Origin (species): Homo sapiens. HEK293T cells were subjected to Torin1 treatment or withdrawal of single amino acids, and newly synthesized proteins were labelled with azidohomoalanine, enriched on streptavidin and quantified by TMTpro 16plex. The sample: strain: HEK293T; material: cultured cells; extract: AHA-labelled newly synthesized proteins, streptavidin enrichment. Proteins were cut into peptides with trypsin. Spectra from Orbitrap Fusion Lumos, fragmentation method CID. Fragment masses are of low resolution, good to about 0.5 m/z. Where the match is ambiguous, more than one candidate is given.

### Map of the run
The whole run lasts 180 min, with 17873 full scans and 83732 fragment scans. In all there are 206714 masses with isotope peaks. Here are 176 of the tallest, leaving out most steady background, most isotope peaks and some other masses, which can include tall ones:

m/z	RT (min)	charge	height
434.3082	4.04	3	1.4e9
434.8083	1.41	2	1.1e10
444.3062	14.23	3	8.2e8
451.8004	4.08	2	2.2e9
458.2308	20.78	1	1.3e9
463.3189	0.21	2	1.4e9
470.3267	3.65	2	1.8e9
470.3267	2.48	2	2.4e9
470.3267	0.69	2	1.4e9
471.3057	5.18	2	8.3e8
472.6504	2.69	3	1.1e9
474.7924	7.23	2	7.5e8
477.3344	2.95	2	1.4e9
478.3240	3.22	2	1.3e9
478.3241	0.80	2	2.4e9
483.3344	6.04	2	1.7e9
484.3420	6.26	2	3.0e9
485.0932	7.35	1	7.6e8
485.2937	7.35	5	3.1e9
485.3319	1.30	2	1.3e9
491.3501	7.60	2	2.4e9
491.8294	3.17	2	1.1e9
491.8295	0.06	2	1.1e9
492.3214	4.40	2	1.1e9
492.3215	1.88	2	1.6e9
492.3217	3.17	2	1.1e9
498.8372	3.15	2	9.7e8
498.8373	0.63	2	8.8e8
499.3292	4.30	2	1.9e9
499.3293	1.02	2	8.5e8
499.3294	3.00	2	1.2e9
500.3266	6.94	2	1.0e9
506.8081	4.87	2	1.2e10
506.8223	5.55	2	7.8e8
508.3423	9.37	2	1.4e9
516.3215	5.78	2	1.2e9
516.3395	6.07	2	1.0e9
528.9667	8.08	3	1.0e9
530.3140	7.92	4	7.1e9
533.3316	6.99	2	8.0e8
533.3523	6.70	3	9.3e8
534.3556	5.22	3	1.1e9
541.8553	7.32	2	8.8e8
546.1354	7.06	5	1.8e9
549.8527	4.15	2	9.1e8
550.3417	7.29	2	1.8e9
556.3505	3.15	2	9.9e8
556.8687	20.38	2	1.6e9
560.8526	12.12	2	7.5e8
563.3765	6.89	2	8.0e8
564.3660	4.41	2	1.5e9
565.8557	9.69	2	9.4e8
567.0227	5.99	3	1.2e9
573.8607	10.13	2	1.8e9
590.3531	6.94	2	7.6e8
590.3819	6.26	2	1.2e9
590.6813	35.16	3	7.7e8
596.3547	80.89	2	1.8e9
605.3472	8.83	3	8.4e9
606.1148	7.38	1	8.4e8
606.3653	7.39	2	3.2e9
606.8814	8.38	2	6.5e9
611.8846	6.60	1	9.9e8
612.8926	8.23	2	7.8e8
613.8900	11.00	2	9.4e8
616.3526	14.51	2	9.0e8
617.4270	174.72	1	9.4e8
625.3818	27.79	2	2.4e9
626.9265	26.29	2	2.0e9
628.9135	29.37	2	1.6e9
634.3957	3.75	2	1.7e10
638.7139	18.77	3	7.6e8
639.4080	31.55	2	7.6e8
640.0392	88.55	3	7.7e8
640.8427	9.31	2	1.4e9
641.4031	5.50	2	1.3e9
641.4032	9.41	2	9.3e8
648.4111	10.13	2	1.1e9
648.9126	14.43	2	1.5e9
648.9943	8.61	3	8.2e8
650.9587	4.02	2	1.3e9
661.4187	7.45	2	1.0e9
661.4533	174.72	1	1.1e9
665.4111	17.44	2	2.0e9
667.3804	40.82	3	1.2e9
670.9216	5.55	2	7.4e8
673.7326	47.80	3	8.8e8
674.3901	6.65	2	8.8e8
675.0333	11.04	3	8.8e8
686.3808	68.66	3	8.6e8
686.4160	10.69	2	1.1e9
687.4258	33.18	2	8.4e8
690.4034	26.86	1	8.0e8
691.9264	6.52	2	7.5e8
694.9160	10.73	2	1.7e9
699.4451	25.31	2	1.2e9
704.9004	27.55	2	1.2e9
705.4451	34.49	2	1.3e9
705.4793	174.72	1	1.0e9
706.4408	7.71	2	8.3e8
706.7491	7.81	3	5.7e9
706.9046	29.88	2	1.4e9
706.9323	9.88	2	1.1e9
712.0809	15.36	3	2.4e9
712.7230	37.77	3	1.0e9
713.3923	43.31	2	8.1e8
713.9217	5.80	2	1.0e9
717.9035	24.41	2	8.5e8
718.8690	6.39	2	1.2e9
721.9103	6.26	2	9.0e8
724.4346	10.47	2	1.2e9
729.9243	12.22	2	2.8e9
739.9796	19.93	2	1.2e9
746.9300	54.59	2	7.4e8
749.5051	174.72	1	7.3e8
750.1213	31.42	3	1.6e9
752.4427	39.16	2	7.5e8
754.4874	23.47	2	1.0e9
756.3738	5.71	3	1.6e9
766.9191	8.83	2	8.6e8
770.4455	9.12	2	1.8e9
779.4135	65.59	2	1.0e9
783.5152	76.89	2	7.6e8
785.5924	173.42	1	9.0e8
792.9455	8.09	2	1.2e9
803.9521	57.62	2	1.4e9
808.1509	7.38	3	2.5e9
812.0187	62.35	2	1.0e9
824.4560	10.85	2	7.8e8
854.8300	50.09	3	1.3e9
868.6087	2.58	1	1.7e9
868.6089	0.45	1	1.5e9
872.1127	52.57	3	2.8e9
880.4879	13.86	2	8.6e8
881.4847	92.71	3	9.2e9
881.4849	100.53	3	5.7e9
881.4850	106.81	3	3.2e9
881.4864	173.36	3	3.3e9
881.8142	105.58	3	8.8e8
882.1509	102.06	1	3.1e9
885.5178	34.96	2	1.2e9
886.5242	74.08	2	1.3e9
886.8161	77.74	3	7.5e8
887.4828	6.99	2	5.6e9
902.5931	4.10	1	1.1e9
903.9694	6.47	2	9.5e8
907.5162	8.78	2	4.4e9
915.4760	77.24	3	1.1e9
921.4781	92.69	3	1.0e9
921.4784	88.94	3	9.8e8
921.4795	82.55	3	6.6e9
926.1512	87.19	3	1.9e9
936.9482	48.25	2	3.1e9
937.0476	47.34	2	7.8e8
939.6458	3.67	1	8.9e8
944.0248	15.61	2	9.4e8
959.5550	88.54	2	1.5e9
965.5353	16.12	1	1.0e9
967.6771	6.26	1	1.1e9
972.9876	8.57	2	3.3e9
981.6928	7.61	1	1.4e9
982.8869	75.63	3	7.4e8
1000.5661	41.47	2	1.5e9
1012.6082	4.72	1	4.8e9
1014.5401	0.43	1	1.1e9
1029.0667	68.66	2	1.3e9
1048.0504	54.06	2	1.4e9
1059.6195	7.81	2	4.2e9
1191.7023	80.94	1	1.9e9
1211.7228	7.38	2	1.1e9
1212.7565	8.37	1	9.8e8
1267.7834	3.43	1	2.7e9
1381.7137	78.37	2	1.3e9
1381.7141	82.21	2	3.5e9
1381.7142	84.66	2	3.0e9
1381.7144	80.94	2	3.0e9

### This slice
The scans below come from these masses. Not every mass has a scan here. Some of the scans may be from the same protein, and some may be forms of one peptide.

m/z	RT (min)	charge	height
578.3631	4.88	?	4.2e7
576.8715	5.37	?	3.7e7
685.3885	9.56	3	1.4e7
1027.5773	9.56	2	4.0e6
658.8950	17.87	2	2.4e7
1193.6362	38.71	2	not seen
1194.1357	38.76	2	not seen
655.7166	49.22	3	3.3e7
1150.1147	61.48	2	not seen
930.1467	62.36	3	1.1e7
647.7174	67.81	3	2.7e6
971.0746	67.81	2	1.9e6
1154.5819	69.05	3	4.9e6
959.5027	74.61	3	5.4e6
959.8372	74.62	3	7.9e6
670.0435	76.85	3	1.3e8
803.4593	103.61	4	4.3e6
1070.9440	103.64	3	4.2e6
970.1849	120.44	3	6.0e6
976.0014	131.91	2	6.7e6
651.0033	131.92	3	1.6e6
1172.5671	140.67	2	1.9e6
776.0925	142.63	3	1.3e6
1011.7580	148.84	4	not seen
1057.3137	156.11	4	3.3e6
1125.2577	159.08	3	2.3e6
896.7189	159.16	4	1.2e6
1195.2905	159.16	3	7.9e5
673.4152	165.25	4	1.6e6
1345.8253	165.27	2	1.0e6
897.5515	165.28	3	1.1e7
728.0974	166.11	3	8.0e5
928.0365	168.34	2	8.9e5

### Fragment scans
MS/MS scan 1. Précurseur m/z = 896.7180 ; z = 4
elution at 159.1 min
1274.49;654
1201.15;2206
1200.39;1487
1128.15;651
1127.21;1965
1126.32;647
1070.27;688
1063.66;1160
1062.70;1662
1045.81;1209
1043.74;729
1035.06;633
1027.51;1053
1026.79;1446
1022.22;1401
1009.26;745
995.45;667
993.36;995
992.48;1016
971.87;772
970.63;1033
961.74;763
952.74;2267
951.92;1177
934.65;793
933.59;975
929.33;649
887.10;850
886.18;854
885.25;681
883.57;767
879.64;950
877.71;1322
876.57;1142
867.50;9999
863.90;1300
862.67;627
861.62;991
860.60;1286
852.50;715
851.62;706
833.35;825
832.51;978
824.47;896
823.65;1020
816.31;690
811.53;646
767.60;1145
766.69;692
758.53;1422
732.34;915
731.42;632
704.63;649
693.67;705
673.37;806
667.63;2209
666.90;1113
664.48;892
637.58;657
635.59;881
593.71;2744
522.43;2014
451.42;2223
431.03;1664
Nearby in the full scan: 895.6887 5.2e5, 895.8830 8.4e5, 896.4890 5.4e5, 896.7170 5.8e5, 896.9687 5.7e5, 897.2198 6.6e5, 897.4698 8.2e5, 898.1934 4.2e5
Peak labels:
  451.42 y1 +K(+304.21)
  522.43 y2 +A
  635.59 y3 +L
  860.60 y5 +PQ
  431.03 y5++
  731.42 y10++
  832.51 y12++ +MA
  673.37 b4
  1200.39 b20++
  1026.79 y16++ or b17++
Top candidate: (+304.21)-LAALNDDGDLTELGSMMAEFPLDPQLAK(+304.21) - 90%
Protein: ATP-dependent RNA helicase DHX15 (DHX15, O43143)

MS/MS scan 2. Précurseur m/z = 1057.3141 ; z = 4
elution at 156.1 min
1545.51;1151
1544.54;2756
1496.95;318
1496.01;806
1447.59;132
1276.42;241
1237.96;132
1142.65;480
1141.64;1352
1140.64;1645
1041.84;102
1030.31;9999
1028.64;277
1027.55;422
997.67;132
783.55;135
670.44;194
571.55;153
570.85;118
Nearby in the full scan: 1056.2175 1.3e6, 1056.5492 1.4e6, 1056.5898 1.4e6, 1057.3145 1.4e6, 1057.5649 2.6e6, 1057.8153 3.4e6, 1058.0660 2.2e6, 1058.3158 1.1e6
Peak labels:
  670.44 b3 +(+304.21)-TTY
  783.55 b4 +L
  1027.55 b6 +ED
  1140.64 b7 +L
  1276.42 y19-H2O++
  1028.64 b6 iso1
  1141.64 b7 iso1
Top candidate: (+304.21)-TTYLEDLPPPPEYELAPSK(+304.21)LEEEVDDVFLIR - 60%; else anything else - 40%
Protein: G-rich sequence factor 1 (GRSF1, Q12849), if the peptide is right

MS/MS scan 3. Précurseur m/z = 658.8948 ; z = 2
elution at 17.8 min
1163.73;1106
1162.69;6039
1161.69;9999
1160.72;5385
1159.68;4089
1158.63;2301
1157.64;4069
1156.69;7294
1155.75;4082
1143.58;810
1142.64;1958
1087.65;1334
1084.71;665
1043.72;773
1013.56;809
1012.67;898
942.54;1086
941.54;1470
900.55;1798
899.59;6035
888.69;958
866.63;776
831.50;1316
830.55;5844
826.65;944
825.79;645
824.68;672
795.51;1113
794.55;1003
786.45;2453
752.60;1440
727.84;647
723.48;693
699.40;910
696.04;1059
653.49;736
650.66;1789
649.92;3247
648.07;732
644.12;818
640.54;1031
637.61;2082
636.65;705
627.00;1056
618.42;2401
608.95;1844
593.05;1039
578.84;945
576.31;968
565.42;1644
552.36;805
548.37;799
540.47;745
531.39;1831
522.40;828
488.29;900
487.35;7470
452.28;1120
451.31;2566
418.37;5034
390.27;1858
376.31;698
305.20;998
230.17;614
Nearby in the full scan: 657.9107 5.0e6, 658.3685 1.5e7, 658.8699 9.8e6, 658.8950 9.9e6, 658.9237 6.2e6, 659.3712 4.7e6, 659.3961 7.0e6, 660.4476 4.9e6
Peak labels:
  576.31 y5
  786.45 y7 +PL
  899.59 y8 +L
  418.37 b1 +(+304.21)-I
  531.39 b2 +L
  1142.64 b8
  723.48 b4-H2O
  390.27 a1
  649.92 precursor-H2O++
  900.55 y8 iso1
  1143.58 b8 iso1
Top candidate: (+304.21)-ILPLNSAER - 80%; else anything else - 20%

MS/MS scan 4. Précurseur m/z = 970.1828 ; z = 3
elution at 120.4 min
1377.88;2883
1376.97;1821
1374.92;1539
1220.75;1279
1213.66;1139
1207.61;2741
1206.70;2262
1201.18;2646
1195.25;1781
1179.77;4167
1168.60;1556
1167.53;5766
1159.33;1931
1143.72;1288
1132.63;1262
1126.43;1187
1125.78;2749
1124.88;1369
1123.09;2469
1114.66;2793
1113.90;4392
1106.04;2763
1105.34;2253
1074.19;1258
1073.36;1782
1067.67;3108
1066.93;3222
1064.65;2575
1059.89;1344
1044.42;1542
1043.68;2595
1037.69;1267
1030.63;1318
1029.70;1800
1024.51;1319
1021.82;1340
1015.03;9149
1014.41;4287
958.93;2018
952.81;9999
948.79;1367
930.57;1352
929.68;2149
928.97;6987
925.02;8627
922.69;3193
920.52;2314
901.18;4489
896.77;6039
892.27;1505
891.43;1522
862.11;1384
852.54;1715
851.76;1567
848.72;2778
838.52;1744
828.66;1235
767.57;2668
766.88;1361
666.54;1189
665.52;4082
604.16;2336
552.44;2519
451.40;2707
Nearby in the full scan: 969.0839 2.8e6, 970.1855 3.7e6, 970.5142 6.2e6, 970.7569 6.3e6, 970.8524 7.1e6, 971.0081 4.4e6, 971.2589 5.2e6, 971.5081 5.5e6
Peak labels:
  451.40 y1 +K(+304.21)
  552.44 y2 +T
  665.52 y3 +L
  1066.93 y7
  1213.66 y8 +F
  1376.97 y9 +Y
  1206.70 b7
  604.16 b7++
  766.88 b10++ +PND
  848.72 b11++ +Y
  1029.70 b14++ +FTN
  1073.36 b15++ +S
  1220.75 b18-H2O++
  851.76 y5 or y12++
  666.54 y3 iso1
Top candidate: (+304.21)-VLEFHFEPNDYFTNSVLTK(+304.21) - 99%
Protein: Nucleosome assembly protein 1-like 4 (NAP1L4, Q99733)

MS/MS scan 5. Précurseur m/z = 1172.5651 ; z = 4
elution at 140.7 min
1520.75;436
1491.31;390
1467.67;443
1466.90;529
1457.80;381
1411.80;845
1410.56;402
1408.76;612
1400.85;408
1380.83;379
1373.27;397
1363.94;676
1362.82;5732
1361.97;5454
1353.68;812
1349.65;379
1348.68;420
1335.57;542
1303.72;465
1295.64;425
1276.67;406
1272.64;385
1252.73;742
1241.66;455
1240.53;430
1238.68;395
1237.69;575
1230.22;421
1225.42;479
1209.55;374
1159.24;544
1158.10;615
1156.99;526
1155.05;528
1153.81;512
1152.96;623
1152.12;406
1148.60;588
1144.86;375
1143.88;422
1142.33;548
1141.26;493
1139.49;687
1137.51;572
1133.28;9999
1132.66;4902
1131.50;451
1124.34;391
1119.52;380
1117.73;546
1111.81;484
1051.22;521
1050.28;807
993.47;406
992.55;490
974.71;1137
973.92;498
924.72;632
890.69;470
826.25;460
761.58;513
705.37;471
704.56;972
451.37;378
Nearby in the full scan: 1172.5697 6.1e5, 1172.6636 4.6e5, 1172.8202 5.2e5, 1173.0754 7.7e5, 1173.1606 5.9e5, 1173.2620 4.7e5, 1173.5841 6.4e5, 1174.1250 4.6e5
Peak labels:
  1137.51 y9
  1335.57 y11 +VV
  1361.97 y25++
  1295.64 b9
  1408.76 b10 +L
  974.71 b15-H2O++
Top candidate: (+304.21)-IDFVN(+0.98)VSSQLLEESVPSGENQSVTGGDEEVVDEYQELNAR - 20%; else (+304.21)-IDFVNVSSQLLEESVPSGEN(+0.98)QSVTGGDEEVVDEYQELNAR - 15%; else (+304.21)-IDFVNVSSQ(+0.98)LLEESVPSGENQSVTGGDEEVVDEYQELNAR - 15%; else (+304.21)-IDFVNVSSQLLEESVPSGENQSVTGGDEEVVDEYQELNAR picked at isotope +1 - 10%; else anything else - 40%
Protein: Exocyst complex component 1 (EXOC1, Q9NV70), if the peptide is right

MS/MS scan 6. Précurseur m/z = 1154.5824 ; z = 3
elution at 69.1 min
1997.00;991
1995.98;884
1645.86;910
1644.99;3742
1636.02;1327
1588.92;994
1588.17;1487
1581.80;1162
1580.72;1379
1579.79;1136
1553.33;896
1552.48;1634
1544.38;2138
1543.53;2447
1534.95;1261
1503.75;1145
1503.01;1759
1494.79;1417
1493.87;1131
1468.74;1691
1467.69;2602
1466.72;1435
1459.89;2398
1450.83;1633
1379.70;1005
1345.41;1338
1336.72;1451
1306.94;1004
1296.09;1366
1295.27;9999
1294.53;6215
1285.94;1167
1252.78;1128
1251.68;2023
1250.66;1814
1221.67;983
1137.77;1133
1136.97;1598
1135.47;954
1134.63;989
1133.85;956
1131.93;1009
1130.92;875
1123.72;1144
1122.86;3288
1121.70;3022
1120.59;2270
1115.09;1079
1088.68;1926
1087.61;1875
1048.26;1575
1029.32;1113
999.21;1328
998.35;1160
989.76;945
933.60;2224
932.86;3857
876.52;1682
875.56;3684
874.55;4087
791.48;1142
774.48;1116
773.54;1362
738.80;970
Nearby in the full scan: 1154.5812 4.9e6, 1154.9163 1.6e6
Peak labels:
  773.54 y7
  874.55 y8 +T
  1087.61 y10 +NV
  1250.66 y11 +Y
  1379.70 y12 +E
  1466.72 y13 +S
  1579.79 y14 +L
  1120.59 b8
  1221.67 b9 +T
  1336.72 b10 +N(+0.98)
  1494.79 b12 +SA
  1995.98 b17
  1294.53 b22++
  1345.41 b23++ +T
  1503.01 b26++ +NNS
  1552.48 b27++ +V
  1588.17 b28++ +A
  989.76 b17-H2O++
  1493.87 b26-H2O++
  1580.72 y14 iso1
  1997.00 b17 iso1
Top candidate: (+304.21)-QTAEESGITN(+0.98)SASSTLLSEYNVTNNSVALR - 45%; else (+304.21)-Q(+0.98)TAEESGITNSASSTLLSEYNVTNNSVALR - 40%; else anything else - 15%
Protein: Cell division cycle 5-like protein (CDC5L, Q99459)

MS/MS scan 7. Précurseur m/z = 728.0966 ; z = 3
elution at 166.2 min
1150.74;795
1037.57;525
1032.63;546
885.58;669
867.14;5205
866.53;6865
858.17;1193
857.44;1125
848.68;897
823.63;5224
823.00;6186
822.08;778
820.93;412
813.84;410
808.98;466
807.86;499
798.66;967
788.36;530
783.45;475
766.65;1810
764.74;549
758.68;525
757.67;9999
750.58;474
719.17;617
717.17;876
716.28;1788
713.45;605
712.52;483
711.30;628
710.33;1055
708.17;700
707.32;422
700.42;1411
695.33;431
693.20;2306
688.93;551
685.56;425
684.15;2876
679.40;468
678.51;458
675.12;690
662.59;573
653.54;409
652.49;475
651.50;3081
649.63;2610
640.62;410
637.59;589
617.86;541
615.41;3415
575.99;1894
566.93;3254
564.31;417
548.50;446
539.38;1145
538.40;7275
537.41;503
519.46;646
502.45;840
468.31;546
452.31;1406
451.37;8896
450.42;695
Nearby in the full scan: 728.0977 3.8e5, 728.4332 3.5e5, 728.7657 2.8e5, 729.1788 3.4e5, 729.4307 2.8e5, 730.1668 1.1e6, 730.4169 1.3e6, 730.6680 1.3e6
Peak labels:
  451.37 y1 +K(+304.21)
  538.40 y2 +S
  651.50 y3 +I
  798.66 y4 +F
  885.58 y5 +S
  1032.63 y6 +F
  679.40 b3 +(+304.21)-FLN
  1037.57 b7
  519.46 b7++
  1150.74 b8 +I
  575.99 b8++
  649.63 b9++ +F
  693.20 b10++ +S
  766.65 b11++ +F
  823.00 b12++ +I
  566.93 b8-H2O++
  684.15 b10-H2O++
  757.67 b11-H2O++
  537.41 a2
  539.38 y2 iso1
Top candidate: (+304.21)-FLNSLGTIFSFISK(+304.21) - 99%
Protein: Ceramide-1-phosphate transfer protein (CPTP, Q5TA50)

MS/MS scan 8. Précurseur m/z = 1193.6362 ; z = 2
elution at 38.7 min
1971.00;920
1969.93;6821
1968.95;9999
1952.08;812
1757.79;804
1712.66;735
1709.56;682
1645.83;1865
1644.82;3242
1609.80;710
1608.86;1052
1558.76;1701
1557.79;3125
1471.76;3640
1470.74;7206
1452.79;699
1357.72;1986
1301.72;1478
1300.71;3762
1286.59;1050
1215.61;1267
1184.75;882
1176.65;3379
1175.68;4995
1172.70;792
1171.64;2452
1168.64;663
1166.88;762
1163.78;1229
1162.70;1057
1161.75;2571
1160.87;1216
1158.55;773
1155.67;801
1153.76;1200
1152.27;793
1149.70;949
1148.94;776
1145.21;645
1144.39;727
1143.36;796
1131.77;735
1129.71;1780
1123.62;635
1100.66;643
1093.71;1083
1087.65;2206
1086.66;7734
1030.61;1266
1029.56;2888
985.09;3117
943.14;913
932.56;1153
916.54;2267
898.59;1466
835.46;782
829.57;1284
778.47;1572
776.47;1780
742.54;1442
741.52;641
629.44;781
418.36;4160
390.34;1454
Peak labels:
  778.47 y8
  835.46 y9 +G
  932.56 y10 +P
  1029.56 y11 +P
  1086.66 y12 +G
  1215.61 y13 +E
  1286.59 y14 +A
  1470.74 y16 +PS
  1557.79 y17 +S
  1644.82 y18 +S
  1757.79 y19 +L
  1968.95 y21 +PN
  985.09 y21++
  418.36 b1 +(+304.21)-L
  629.44 b3 +PN
  742.54 b4 +L
  829.57 b5 +S
  916.54 b6 +S
  1100.66 b8 +PS
  1171.64 b9 +A
  1300.71 b10 +E
  1357.72 b11 +G
  1608.86 b14 +PPG
  1452.79 y16-H2O
  898.59 b6-H2O
  1153.76 b9-H2O
  390.34 a1
  1184.75 precursor-H2O++
  1030.61 y11 iso1
  1087.65 y12 iso1
  1172.70 b9 iso1
  1301.72 b10 iso1
  1471.76 y16 iso1
  1558.76 y17 iso1
  1609.80 b14 iso1
  1645.83 y18 iso1
  1969.93 y21 iso1
Top candidate: (+304.21)-LPNLSSPSAEGPPGPPSGPAPR - 99%
Protein: Target of Myb1 membrane trafficking protein (TOM1, O60784)

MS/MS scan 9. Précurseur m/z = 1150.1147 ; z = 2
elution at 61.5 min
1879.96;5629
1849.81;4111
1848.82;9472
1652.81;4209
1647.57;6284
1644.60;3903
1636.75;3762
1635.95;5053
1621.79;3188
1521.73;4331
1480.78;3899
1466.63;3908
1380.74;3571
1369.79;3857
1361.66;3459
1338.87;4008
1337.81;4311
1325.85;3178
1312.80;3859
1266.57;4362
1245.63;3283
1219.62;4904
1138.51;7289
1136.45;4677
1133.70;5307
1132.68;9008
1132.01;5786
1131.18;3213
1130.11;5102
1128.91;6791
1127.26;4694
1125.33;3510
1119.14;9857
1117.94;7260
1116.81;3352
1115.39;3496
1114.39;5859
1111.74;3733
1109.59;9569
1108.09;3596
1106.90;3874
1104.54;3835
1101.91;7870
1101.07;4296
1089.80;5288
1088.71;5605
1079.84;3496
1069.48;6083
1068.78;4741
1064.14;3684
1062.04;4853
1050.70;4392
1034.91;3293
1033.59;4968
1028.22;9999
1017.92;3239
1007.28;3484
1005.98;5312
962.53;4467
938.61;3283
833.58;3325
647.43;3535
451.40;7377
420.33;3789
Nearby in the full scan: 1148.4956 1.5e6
Peak labels:
  451.40 y1 +K(+304.21)
  938.61 y5
  1138.51 y7 +AE
  1266.57 y8 +Q
  1337.81 y9 +A
  1466.63 y10 +E
  1652.81 y11 +W
  647.43 b3 +(+304.21)-TQL
  833.58 b4 +W
  962.53 b5 +E
  1033.59 b6 +A
  1361.66 b9 +QAE
  1621.79 b11 +ME
  1848.82 b13 +NI
  1338.87 y9 iso1
  1849.81 b13 iso1
Top candidate: (+304.21)-TQLWEAQAEMENIK(+304.21) - 99%
Protein: Rab GTPase-binding effector protein 1 (RABEP1, Q15276)

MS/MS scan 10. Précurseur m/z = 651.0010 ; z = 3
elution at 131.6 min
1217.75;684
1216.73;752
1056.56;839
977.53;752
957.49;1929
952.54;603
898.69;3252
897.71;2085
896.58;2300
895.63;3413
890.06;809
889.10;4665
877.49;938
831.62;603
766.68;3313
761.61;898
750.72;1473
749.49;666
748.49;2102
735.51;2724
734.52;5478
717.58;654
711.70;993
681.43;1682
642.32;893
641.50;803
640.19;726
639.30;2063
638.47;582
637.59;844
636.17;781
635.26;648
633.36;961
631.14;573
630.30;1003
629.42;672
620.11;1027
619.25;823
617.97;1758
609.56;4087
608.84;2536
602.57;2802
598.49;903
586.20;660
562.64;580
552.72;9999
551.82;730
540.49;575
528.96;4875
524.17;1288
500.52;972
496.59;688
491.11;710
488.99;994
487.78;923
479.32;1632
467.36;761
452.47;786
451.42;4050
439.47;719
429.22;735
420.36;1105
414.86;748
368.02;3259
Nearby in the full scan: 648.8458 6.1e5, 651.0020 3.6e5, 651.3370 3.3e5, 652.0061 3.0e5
Peak labels:
  451.42 y3 +FER
  748.49 y6 +TPV
  895.63 y7 +F
  562.64 y9++ +EV
  636.17 y10++ +F
  766.68 y12++ +NF
  420.36 b1 +(+304.21)-D
  681.43 b3 +NF
  957.49 b5 +FE
  479.32 b5++
  1056.56 b6 +V
  528.96 b6++
  602.57 b7++ +F
  889.10 b12++
  629.42 y5-H2O
  439.47 y7-H2O++
  488.99 y8-H2O++
  452.47 y3 iso1
  749.49 y6 iso1
  896.58 y7 iso1
Top candidate: (+304.21)-DNFFEVFTPVFER - 99%
Protein: DnaJ homolog subfamily C member 2 (DNAJC2, Q99543)

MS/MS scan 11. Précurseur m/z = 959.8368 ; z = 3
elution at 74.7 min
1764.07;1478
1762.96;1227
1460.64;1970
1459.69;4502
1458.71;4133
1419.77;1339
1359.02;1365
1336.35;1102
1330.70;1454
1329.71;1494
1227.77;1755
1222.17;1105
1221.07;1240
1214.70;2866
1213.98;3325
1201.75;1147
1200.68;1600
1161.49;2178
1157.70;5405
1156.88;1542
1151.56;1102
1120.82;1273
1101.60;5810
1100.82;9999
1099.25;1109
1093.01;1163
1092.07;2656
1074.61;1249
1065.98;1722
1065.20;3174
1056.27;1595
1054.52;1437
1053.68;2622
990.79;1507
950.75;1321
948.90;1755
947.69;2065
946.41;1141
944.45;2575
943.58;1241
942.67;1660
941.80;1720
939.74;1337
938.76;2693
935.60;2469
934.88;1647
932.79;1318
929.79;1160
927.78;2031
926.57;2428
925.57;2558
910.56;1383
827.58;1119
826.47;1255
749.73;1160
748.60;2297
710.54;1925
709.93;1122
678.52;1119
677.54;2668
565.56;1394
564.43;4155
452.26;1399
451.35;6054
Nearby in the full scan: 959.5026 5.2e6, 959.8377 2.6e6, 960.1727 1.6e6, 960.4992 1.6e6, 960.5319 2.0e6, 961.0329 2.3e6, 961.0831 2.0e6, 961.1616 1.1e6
Peak labels:
  451.35 y1 +K(+304.21)
  564.43 y2 +L
  677.54 y3 +L
  748.60 y4 +A
  990.79 y6 +NQ
  709.93 y10++
  826.47 b5
  925.57 b6 +V
  1459.69 b10
  944.45 b14++
  1065.20 b16++ +NQ
  1100.82 b17++ +A
  1157.70 b18++ +L
  1213.98 b19++ +L
  1099.25 y16-H2O++
  1227.77 y19-H2O++
  935.60 b14-H2O++
  1092.07 b17-H2O++
  452.26 y1 iso1
  565.56 y2 iso1
  678.52 y3 iso1
  749.73 y4 iso1
  1460.64 b10 iso1
Top candidate: (+304.21)-TGEAYVQ(+0.98)FEEPEMANQALLK(+304.21) - 50%; else (+304.21)-TGEAYVQFEEPEMANQALLK(+304.21) picked at isotope +1 - 35%; else anything else - 15%
Protein: G-rich sequence factor 1 (GRSF1, Q12849)

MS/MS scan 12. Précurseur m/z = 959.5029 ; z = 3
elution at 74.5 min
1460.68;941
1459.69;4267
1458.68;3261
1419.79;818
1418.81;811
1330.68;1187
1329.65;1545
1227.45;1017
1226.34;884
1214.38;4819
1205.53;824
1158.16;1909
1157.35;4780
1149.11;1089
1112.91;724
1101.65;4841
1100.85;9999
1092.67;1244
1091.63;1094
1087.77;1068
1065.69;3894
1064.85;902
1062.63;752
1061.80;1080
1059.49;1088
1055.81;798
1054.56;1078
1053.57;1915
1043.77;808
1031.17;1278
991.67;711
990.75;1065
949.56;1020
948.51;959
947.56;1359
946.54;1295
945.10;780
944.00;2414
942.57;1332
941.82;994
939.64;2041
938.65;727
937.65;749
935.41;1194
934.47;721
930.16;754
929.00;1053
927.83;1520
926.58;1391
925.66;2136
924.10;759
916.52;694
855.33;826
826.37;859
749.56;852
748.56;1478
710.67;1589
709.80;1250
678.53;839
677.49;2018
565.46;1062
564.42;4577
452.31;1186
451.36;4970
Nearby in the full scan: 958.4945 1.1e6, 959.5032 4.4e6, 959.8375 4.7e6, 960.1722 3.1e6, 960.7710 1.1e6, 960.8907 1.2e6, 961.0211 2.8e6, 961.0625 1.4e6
Peak labels:
  451.36 y1 +K(+304.21)
  564.42 y2 +L
  677.49 y3 +L
  748.56 y4 +A
  990.75 y6 +NQ
  1061.80 y7 +A
  1418.81 y10 +PEM
  709.80 y10++
  826.37 b5
  1053.57 b7 +VQ
  1329.65 b9 +FE
  1458.68 b10 +E
  944.00 b14++
  1100.85 b17++ +NQA
  1157.35 b18++ +L
  1043.77 y7-H2O
  1091.63 b17-H2O++
  452.31 y1 iso1
  565.46 y2 iso1
  678.53 y3 iso1
  749.56 y4 iso1
  991.67 y6 iso1
  1054.56 b7 iso1
  1062.63 y7 iso1
  1330.68 b9 iso1
  1419.79 y10 iso1
Top candidate: (+304.21)-TGEAYVQFEEPEMANQALLK(+304.21) - 99%
Protein: G-rich sequence factor 1 (GRSF1, Q12849)

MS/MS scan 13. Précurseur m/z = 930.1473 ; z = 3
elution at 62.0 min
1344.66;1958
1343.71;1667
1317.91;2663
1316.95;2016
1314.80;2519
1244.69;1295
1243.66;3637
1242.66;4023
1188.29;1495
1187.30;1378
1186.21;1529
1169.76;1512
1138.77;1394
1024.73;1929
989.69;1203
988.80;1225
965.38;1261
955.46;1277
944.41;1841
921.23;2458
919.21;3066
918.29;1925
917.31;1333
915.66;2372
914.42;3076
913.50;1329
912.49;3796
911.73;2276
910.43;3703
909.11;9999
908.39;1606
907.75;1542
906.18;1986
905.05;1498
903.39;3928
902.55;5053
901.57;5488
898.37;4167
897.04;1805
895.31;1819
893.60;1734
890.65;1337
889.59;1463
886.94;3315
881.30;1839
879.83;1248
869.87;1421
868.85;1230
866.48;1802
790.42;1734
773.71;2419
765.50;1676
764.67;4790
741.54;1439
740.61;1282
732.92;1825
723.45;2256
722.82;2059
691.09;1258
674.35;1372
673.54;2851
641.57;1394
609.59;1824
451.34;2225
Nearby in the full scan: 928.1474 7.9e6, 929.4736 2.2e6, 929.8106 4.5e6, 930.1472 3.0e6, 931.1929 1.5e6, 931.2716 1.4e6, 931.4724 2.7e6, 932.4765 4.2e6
Peak labels: none made
Top candidate: no confident match

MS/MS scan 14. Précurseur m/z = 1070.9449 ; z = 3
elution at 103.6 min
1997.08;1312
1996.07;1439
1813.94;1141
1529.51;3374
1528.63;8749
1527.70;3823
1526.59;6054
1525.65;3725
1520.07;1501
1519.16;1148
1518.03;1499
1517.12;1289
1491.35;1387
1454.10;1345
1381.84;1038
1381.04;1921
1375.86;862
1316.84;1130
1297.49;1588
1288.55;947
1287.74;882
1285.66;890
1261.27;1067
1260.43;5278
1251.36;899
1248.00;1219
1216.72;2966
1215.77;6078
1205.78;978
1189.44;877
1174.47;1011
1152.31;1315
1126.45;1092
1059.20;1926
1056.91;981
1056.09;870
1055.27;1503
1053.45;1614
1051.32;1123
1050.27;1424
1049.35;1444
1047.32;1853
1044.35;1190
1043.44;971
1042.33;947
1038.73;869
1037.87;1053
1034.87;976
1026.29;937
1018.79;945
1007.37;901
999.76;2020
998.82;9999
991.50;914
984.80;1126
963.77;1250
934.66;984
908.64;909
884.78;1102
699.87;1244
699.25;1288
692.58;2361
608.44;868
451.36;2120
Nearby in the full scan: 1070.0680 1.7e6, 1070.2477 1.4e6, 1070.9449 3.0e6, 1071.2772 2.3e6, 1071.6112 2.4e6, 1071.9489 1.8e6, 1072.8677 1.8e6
Peak labels:
  451.36 y1 +K(+304.21)
  692.58 y3 +LQ
  908.64 y5 +TD
  1215.77 y8 +PPL
  608.44 y8++
  1126.45 y17++
  1248.00 y19++ +NE
  1297.49 y20++ +V
  1174.47 b8
  1287.74 b9 +L
  1996.07 b15
  998.82 b15++
  1047.32 b16++ +P
  1152.31 b18++ +PL
  1260.43 b20++ +TD
  1316.84 b21++ +L
  1381.04 b22++ +Q
  1251.36 b20-H2O++
  884.78 y13++ or b13++
  1216.72 y8 iso1
  1997.08 b15 iso1
Top candidate: (+304.21)-PSEVNETILRPLNVEPPLTDLQK(+304.21) - 99%
Protein: Cell division cycle 5-like protein (CDC5L, Q99459)

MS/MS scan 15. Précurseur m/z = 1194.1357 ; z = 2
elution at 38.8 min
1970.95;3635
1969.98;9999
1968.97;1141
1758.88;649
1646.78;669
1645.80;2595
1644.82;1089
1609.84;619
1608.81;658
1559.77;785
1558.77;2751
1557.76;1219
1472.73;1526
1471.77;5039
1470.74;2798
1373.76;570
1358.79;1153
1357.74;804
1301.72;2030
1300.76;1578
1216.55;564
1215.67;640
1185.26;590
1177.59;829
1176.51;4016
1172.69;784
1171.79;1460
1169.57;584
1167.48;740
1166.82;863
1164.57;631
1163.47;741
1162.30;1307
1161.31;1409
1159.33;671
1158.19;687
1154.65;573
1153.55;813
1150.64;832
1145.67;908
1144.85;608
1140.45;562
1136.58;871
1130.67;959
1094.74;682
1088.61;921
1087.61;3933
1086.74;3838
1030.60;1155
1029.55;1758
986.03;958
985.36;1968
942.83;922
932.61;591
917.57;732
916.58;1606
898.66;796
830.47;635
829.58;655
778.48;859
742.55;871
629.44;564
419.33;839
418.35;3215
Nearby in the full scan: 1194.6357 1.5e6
Peak labels:
  778.48 y8
  932.61 y10 +PG
  1029.55 y11 +P
  1086.74 y12 +G
  1215.67 y13 +E
  1373.76 y15 +SA
  1470.74 y16 +P
  1557.76 y17 +S
  1644.82 y18 +S
  1968.97 y21 +PNL
  985.36 y21++
  418.35 b1 +(+304.21)-L
  629.44 b3 +PN
  742.55 b4 +L
  829.58 b5 +S
  916.58 b6 +S
  1171.79 b9 +PSA
  1300.76 b10 +E
  1357.74 b11 +G
  1608.81 b14 +PPG
  898.66 b6-H2O
  1153.55 b9-H2O
  419.33 b1 iso1
  917.57 b6 iso1
  1030.60 y11 iso1
  1172.69 b9 iso1
  1216.55 y13 iso1
  1609.84 b14 iso1
Top candidate: (+304.21)-LPNLSSPSAEGPPGPPSGPAPR picked at isotope +1 - 99%
Protein: Target of Myb1 membrane trafficking protein (TOM1, O60784)

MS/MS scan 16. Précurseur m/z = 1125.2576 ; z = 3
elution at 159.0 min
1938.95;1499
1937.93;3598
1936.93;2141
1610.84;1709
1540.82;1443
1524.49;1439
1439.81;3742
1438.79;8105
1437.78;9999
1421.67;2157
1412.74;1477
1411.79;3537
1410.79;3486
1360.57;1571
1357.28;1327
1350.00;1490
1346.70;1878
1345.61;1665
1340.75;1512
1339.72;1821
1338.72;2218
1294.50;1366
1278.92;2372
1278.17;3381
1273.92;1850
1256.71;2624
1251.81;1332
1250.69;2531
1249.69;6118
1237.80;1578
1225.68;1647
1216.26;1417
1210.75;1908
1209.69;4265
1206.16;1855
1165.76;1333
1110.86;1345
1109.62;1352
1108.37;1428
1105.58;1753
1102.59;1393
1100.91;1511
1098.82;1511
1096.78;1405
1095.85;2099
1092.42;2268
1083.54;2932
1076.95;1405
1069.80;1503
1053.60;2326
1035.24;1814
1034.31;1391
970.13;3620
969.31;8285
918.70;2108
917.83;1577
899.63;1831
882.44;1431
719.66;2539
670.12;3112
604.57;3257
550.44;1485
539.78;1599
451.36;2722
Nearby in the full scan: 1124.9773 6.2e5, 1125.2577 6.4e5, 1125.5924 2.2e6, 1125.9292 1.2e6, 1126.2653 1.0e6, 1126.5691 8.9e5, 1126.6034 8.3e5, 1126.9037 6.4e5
Peak labels:
  1410.79 y12
  1610.84 y14 +AE
  1936.93 y17 +PTQ
  969.31 y17++
  1338.72 b9
  670.12 b9++
  1437.78 b10 +V
  917.83 b14++
  1109.62 y9-H2O
  1237.80 y22-H2O++
  882.44 b5 or b13++
  1225.68 b8 or y10-NH3
  1339.72 b9 iso1
  1438.79 b10 iso1
Top candidate: (+304.21)-VMSEMLTELVPTQAEPADLELLQELNR - 90%
Protein: Target of Myb1 membrane trafficking protein (TOM1, O60784)

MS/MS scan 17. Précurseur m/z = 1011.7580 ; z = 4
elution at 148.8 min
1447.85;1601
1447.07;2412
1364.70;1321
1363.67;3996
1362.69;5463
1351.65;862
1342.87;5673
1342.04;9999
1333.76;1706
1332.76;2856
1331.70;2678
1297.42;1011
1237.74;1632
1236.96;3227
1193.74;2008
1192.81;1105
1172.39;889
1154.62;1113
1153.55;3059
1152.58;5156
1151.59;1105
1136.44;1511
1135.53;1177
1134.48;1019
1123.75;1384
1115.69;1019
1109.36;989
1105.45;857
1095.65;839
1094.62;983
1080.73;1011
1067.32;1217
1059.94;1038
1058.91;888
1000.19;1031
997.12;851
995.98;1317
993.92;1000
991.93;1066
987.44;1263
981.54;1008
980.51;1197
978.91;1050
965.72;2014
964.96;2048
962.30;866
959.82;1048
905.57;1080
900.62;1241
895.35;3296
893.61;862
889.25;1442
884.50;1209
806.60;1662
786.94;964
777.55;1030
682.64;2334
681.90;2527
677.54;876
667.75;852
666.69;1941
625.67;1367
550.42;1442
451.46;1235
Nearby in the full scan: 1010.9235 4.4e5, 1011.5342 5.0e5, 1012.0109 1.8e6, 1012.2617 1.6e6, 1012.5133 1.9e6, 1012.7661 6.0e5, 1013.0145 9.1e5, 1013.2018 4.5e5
Peak labels:
  550.42 y4
  777.55 y6 +NL
  905.57 y7 +Q
  1105.45 y9 +SL
  1331.70 y11 +PE
  1236.96 y22++
  1342.04 y24++ +PL
  1447.07 y26++ +PL
  677.54 b3 +(+304.21)-QML
  806.60 b4 +E
  893.61 b5 +S
  980.51 b6 +S
  1152.58 b8 +GD
  1362.69 b10 +PL
  1123.75 b18++
  1172.39 b19++ +P
  1135.53 b8-NH3 or y20++
  1153.55 b8 iso1
  1363.67 b10 iso1
Top candidate: (+304.21)-QMLESSGDPLPLSDQDVEPVLSAPESLQNLFNNR - 90%
Protein: Protein virilizer homolog (VIRMA, Q69YN4)

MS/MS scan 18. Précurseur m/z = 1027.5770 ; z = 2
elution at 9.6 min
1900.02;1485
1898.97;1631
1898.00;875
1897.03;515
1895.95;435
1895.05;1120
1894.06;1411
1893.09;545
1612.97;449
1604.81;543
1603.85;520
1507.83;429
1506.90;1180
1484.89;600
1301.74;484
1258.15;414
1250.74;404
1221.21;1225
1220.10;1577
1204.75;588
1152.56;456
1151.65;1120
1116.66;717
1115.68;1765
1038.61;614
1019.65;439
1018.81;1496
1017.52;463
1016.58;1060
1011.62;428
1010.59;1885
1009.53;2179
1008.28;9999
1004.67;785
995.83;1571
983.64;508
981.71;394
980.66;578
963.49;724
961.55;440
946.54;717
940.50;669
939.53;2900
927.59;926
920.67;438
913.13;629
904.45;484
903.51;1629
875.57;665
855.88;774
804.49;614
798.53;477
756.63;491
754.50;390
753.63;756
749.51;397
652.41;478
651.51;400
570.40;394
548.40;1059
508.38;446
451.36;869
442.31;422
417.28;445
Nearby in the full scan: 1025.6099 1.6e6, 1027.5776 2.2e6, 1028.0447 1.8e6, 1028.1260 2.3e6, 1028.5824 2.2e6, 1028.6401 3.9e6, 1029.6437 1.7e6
Peak labels:
  451.36 y1 +K(+304.21)
  508.38 y2 +G
  652.41 y4 +GS
  753.63 y5 +T
  939.53 y7 +GE
  1038.61 y8 +V
  1151.65 y9 +L
  1250.74 y10 +V
  1484.89 y12 +SF
  1612.97 y13 +Q
  442.31 b1 +(+304.21)-H
  570.40 b2 +Q
  804.49 b4 +SF
  903.51 b5 +V
  1016.58 b6 +L
  1115.68 b7 +V
  1301.74 b9 +GE
  1603.85 b13
  875.57 a5
  1018.81 precursor-H2O++
  754.50 y5 iso1
  904.45 b5 iso1
  940.50 y7 iso1
  1017.52 b6 iso1
  1116.66 b7 iso1
  1152.56 y9 iso1
  1604.81 b13 iso1
Top candidate: (+304.21)-HQSFVLVGETGSGK(+304.21) - 99%
Protein: ATP-dependent RNA helicase DHX15 (DHX15, O43143)

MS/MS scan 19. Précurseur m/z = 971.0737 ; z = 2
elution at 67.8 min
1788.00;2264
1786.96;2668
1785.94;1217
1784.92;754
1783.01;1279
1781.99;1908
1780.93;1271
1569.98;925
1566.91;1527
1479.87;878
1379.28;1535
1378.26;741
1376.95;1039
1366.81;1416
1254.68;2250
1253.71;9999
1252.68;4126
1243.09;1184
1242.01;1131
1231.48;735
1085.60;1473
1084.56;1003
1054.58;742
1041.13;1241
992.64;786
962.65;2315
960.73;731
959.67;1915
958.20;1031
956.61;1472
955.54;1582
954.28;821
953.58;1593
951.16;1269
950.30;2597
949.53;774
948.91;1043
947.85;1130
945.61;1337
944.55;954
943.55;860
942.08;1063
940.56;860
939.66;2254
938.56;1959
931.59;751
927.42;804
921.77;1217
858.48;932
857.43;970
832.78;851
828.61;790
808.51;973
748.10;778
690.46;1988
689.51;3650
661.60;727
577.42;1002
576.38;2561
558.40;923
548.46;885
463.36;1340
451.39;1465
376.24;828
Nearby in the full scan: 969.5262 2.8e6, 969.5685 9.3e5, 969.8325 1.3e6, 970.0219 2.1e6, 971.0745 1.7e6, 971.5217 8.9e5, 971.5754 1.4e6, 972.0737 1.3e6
Peak labels:
  1252.68 y13
  376.24 b1 +(+304.21)-A
  463.36 b2 +S
  576.38 b3 +L
  689.51 b4 +L
  558.40 b3-H2O
  548.46 a3
  661.60 a4
  577.42 b3 iso1
  690.46 b4 iso1
Top candidate: (+304.21)-ASLLPQSLAAAAAVPTR - 90%
Protein: G-rich sequence factor 1 (GRSF1, Q12849)

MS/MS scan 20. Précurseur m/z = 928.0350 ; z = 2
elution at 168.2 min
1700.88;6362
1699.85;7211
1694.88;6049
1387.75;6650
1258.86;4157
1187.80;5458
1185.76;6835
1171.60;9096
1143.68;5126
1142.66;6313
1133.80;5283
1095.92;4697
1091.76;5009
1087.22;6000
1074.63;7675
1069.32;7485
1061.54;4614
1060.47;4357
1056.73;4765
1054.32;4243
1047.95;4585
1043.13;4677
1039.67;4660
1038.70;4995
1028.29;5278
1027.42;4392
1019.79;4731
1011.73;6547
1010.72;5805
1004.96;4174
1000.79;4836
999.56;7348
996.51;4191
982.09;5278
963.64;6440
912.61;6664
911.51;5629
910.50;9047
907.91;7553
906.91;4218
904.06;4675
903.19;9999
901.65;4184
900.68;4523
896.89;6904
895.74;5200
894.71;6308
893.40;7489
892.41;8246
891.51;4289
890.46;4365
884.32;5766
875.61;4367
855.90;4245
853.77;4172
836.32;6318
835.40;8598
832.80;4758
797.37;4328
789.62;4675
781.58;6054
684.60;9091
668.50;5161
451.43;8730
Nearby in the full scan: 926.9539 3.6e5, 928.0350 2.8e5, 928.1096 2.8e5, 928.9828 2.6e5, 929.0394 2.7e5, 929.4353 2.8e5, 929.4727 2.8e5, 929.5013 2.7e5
Peak labels:
  684.60 y6
  1074.63 y9 +FQD
  1187.80 y10 +I
  1387.75 y12 +AE
  668.50 b3 +(+304.21)-YAE
  781.58 b4 +I
  1171.60 b7 +FQD
  910.50 b5-H2O
  911.51 b5-H2O iso1
Top candidate: (+304.21)-YAEIFQDLLALVR - 90%
Protein: Protein virilizer homolog (VIRMA, Q69YN4)

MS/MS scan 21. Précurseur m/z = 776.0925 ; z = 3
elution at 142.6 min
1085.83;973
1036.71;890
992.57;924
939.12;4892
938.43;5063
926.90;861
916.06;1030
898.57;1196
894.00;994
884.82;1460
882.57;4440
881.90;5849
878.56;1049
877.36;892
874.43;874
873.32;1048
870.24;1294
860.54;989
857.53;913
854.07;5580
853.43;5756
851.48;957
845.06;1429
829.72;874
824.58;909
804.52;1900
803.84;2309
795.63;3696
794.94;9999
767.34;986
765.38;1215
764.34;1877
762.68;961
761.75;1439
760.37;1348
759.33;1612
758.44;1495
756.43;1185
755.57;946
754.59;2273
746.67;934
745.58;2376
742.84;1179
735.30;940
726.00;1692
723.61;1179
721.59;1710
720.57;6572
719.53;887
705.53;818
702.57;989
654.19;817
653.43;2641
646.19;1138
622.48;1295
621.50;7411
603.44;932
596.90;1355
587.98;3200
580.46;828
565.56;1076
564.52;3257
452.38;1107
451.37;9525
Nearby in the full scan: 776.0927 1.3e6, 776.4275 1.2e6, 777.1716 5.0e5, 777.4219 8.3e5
Peak labels:
  451.37 y1 +K(+304.21)
  564.52 y2 +L
  621.50 y3 +G
  720.57 y4 +V
  764.34 b4
  992.57 b6 +LD
  596.90 b8++ +SL
  653.43 b9++ +L
  754.59 b11++ +DS
  853.43 b13++ +VV
  881.90 b14++ +G
  938.43 b15++ +L
  603.44 y3-H2O
  587.98 b8-H2O++
  794.94 b12-H2O++
  452.38 y1 iso1
  565.56 y2 iso1
  622.48 y3 iso1
  721.59 y4 iso1
Top candidate: (+304.21)-DDDNLDSLLDSVVGLK(+304.21) - 90%
Protein: Protein virilizer homolog (VIRMA, Q69YN4)

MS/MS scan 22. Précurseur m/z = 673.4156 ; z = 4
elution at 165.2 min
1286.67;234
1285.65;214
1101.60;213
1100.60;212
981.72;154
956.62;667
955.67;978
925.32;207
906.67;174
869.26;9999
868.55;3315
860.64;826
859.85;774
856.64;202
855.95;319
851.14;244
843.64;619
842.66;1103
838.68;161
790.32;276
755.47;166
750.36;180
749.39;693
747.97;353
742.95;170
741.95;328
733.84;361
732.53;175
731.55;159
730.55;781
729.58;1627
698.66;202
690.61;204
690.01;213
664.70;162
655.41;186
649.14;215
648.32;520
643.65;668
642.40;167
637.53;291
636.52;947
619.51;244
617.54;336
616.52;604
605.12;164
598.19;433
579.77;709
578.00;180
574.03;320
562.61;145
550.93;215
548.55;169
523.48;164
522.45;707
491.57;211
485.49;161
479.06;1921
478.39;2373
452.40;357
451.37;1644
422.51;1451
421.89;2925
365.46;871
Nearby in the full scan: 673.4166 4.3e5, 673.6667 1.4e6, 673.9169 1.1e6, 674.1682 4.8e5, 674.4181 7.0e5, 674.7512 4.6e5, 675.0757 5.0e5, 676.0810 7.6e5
Peak labels:
  451.37 y1 +K(+304.21)
  522.45 y2 +A
  636.52 y3 +N
  491.57 y6++ +TML
  698.66 y10++
  868.55 y14++
  925.32 y15++ +I
  616.52 b3 +(+304.21)-TPI
  729.58 b4 +I
  365.46 b4++
  842.66 b5 +I
  421.89 b5++
  955.67 b6 +I
  478.39 b6++
  619.51 y3-NH3
  452.40 y1 iso1
  523.48 y2 iso1
  637.53 y3 iso1
  730.55 b4 iso1
  843.64 b5 iso1
  956.62 b6 iso1
Top candidate: (+304.21)-TPIIIIPAATTSLITMLNAK(+304.21) - 99%
Protein: Parafibromin (CDC73, Q6P1J9)

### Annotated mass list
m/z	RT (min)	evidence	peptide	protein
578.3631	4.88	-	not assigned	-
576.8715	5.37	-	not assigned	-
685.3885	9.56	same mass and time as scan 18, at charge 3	(+304.21)-HQSFVLVGETGSGK(+304.21)	DHX15
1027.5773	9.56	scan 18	(+304.21)-HQSFVLVGETGSGK(+304.21)	DHX15
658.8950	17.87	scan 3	(+304.21)-ILPLNSAER (uncertain)	-
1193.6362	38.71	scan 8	(+304.21)-LPNLSSPSAEGPPGPPSGPAPR	TOM1
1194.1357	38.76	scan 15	(+304.21)-LPNLSSPSAEGPPGPPSGPAPR picked at isotope +1	TOM1
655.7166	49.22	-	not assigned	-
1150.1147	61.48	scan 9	(+304.21)-TQLWEAQAEMENIK(+304.21)	RABEP1
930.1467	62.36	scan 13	not assigned	-
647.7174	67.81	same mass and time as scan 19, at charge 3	(+304.21)-ASLLPQSLAAAAAVPTR	GRSF1
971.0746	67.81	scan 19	(+304.21)-ASLLPQSLAAAAAVPTR	GRSF1
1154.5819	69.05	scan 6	(+304.21)-QTAEESGITN(+0.98)SASSTLLSEYNVTNNSVALR (site uncertain)	CDC5L
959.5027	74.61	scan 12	(+304.21)-TGEAYVQFEEPEMANQALLK(+304.21)	GRSF1
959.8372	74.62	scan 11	(+304.21)-TGEAYVQ(+0.98)FEEPEMANQALLK(+304.21) (uncertain)	GRSF1
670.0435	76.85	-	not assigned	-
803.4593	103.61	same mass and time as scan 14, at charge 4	(+304.21)-PSEVNETILRPLNVEPPLTDLQK(+304.21)	CDC5L
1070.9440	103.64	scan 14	(+304.21)-PSEVNETILRPLNVEPPLTDLQK(+304.21)	CDC5L
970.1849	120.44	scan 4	(+304.21)-VLEFHFEPNDYFTNSVLTK(+304.21)	NAP1L4
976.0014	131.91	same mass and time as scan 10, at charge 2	(+304.21)-DNFFEVFTPVFER	DNAJC2
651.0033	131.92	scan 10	(+304.21)-DNFFEVFTPVFER	DNAJC2
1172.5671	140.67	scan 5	(+304.21)-IDFVN(+0.98)VSSQLLEESVPSGENQSVTGGDEEVVDEYQELNAR (only a guess)	EXOC1, if the peptide is right
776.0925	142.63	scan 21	(+304.21)-DDDNLDSLLDSVVGLK(+304.21)	VIRMA
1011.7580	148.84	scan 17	(+304.21)-QMLESSGDPLPLSDQDVEPVLSAPESLQNLFNNR	VIRMA
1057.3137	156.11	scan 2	(+304.21)-TTYLEDLPPPPEYELAPSK(+304.21)LEEEVDDVFLIR (uncertain)	GRSF1, if the peptide is right
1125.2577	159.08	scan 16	(+304.21)-VMSEMLTELVPTQAEPADLELLQELNR	TOM1
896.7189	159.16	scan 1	(+304.21)-LAALNDDGDLTELGSMMAEFPLDPQLAK(+304.21)	DHX15
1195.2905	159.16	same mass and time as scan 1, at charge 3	(+304.21)-LAALNDDGDLTELGSMMAEFPLDPQLAK(+304.21)	DHX15
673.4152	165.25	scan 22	(+304.21)-TPIIIIPAATTSLITMLNAK(+304.21)	CDC73
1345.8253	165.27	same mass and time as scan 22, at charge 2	(+304.21)-TPIIIIPAATTSLITMLNAK(+304.21)	CDC73
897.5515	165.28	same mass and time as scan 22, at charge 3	(+304.21)-TPIIIIPAATTSLITMLNAK(+304.21)	CDC73
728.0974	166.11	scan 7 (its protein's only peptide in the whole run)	(+304.21)-FLNSLGTIFSFISK(+304.21)	CPTP (rests on one peptide)
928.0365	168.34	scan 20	(+304.21)-YAEIFQDLLALVR	VIRMA

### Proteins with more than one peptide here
- Scans 1 and 18: 2 peptides of ATP-dependent RNA helicase DHX15 (DHX15, O43143). These scans cover residues 153-166 and 546-573 of its 795 residues.
- Scans 6 and 14: 2 peptides of Cell division cycle 5-like protein (CDC5L, Q99459). These scans cover residues 322-351 and 548-570 of its 802 residues.
- Scans 8, 15 and 16: 2 peptides of Target of Myb1 membrane trafficking protein (TOM1, O60784). These scans cover residues 233-259 and 457-478 of its 492 residues.
- Scans 11, 12 and 19: 2 peptides of G-rich sequence factor 1 (GRSF1, Q12849). These scans cover residues 99-115 and 290-309 of its 480 residues. Scan 2 may belong here too.
- Scans 17, 20 and 21: 3 peptides of Protein virilizer homolog (VIRMA, Q69YN4). These scans cover residues 1256-1268 and 1466-1515 of its 1812 residues.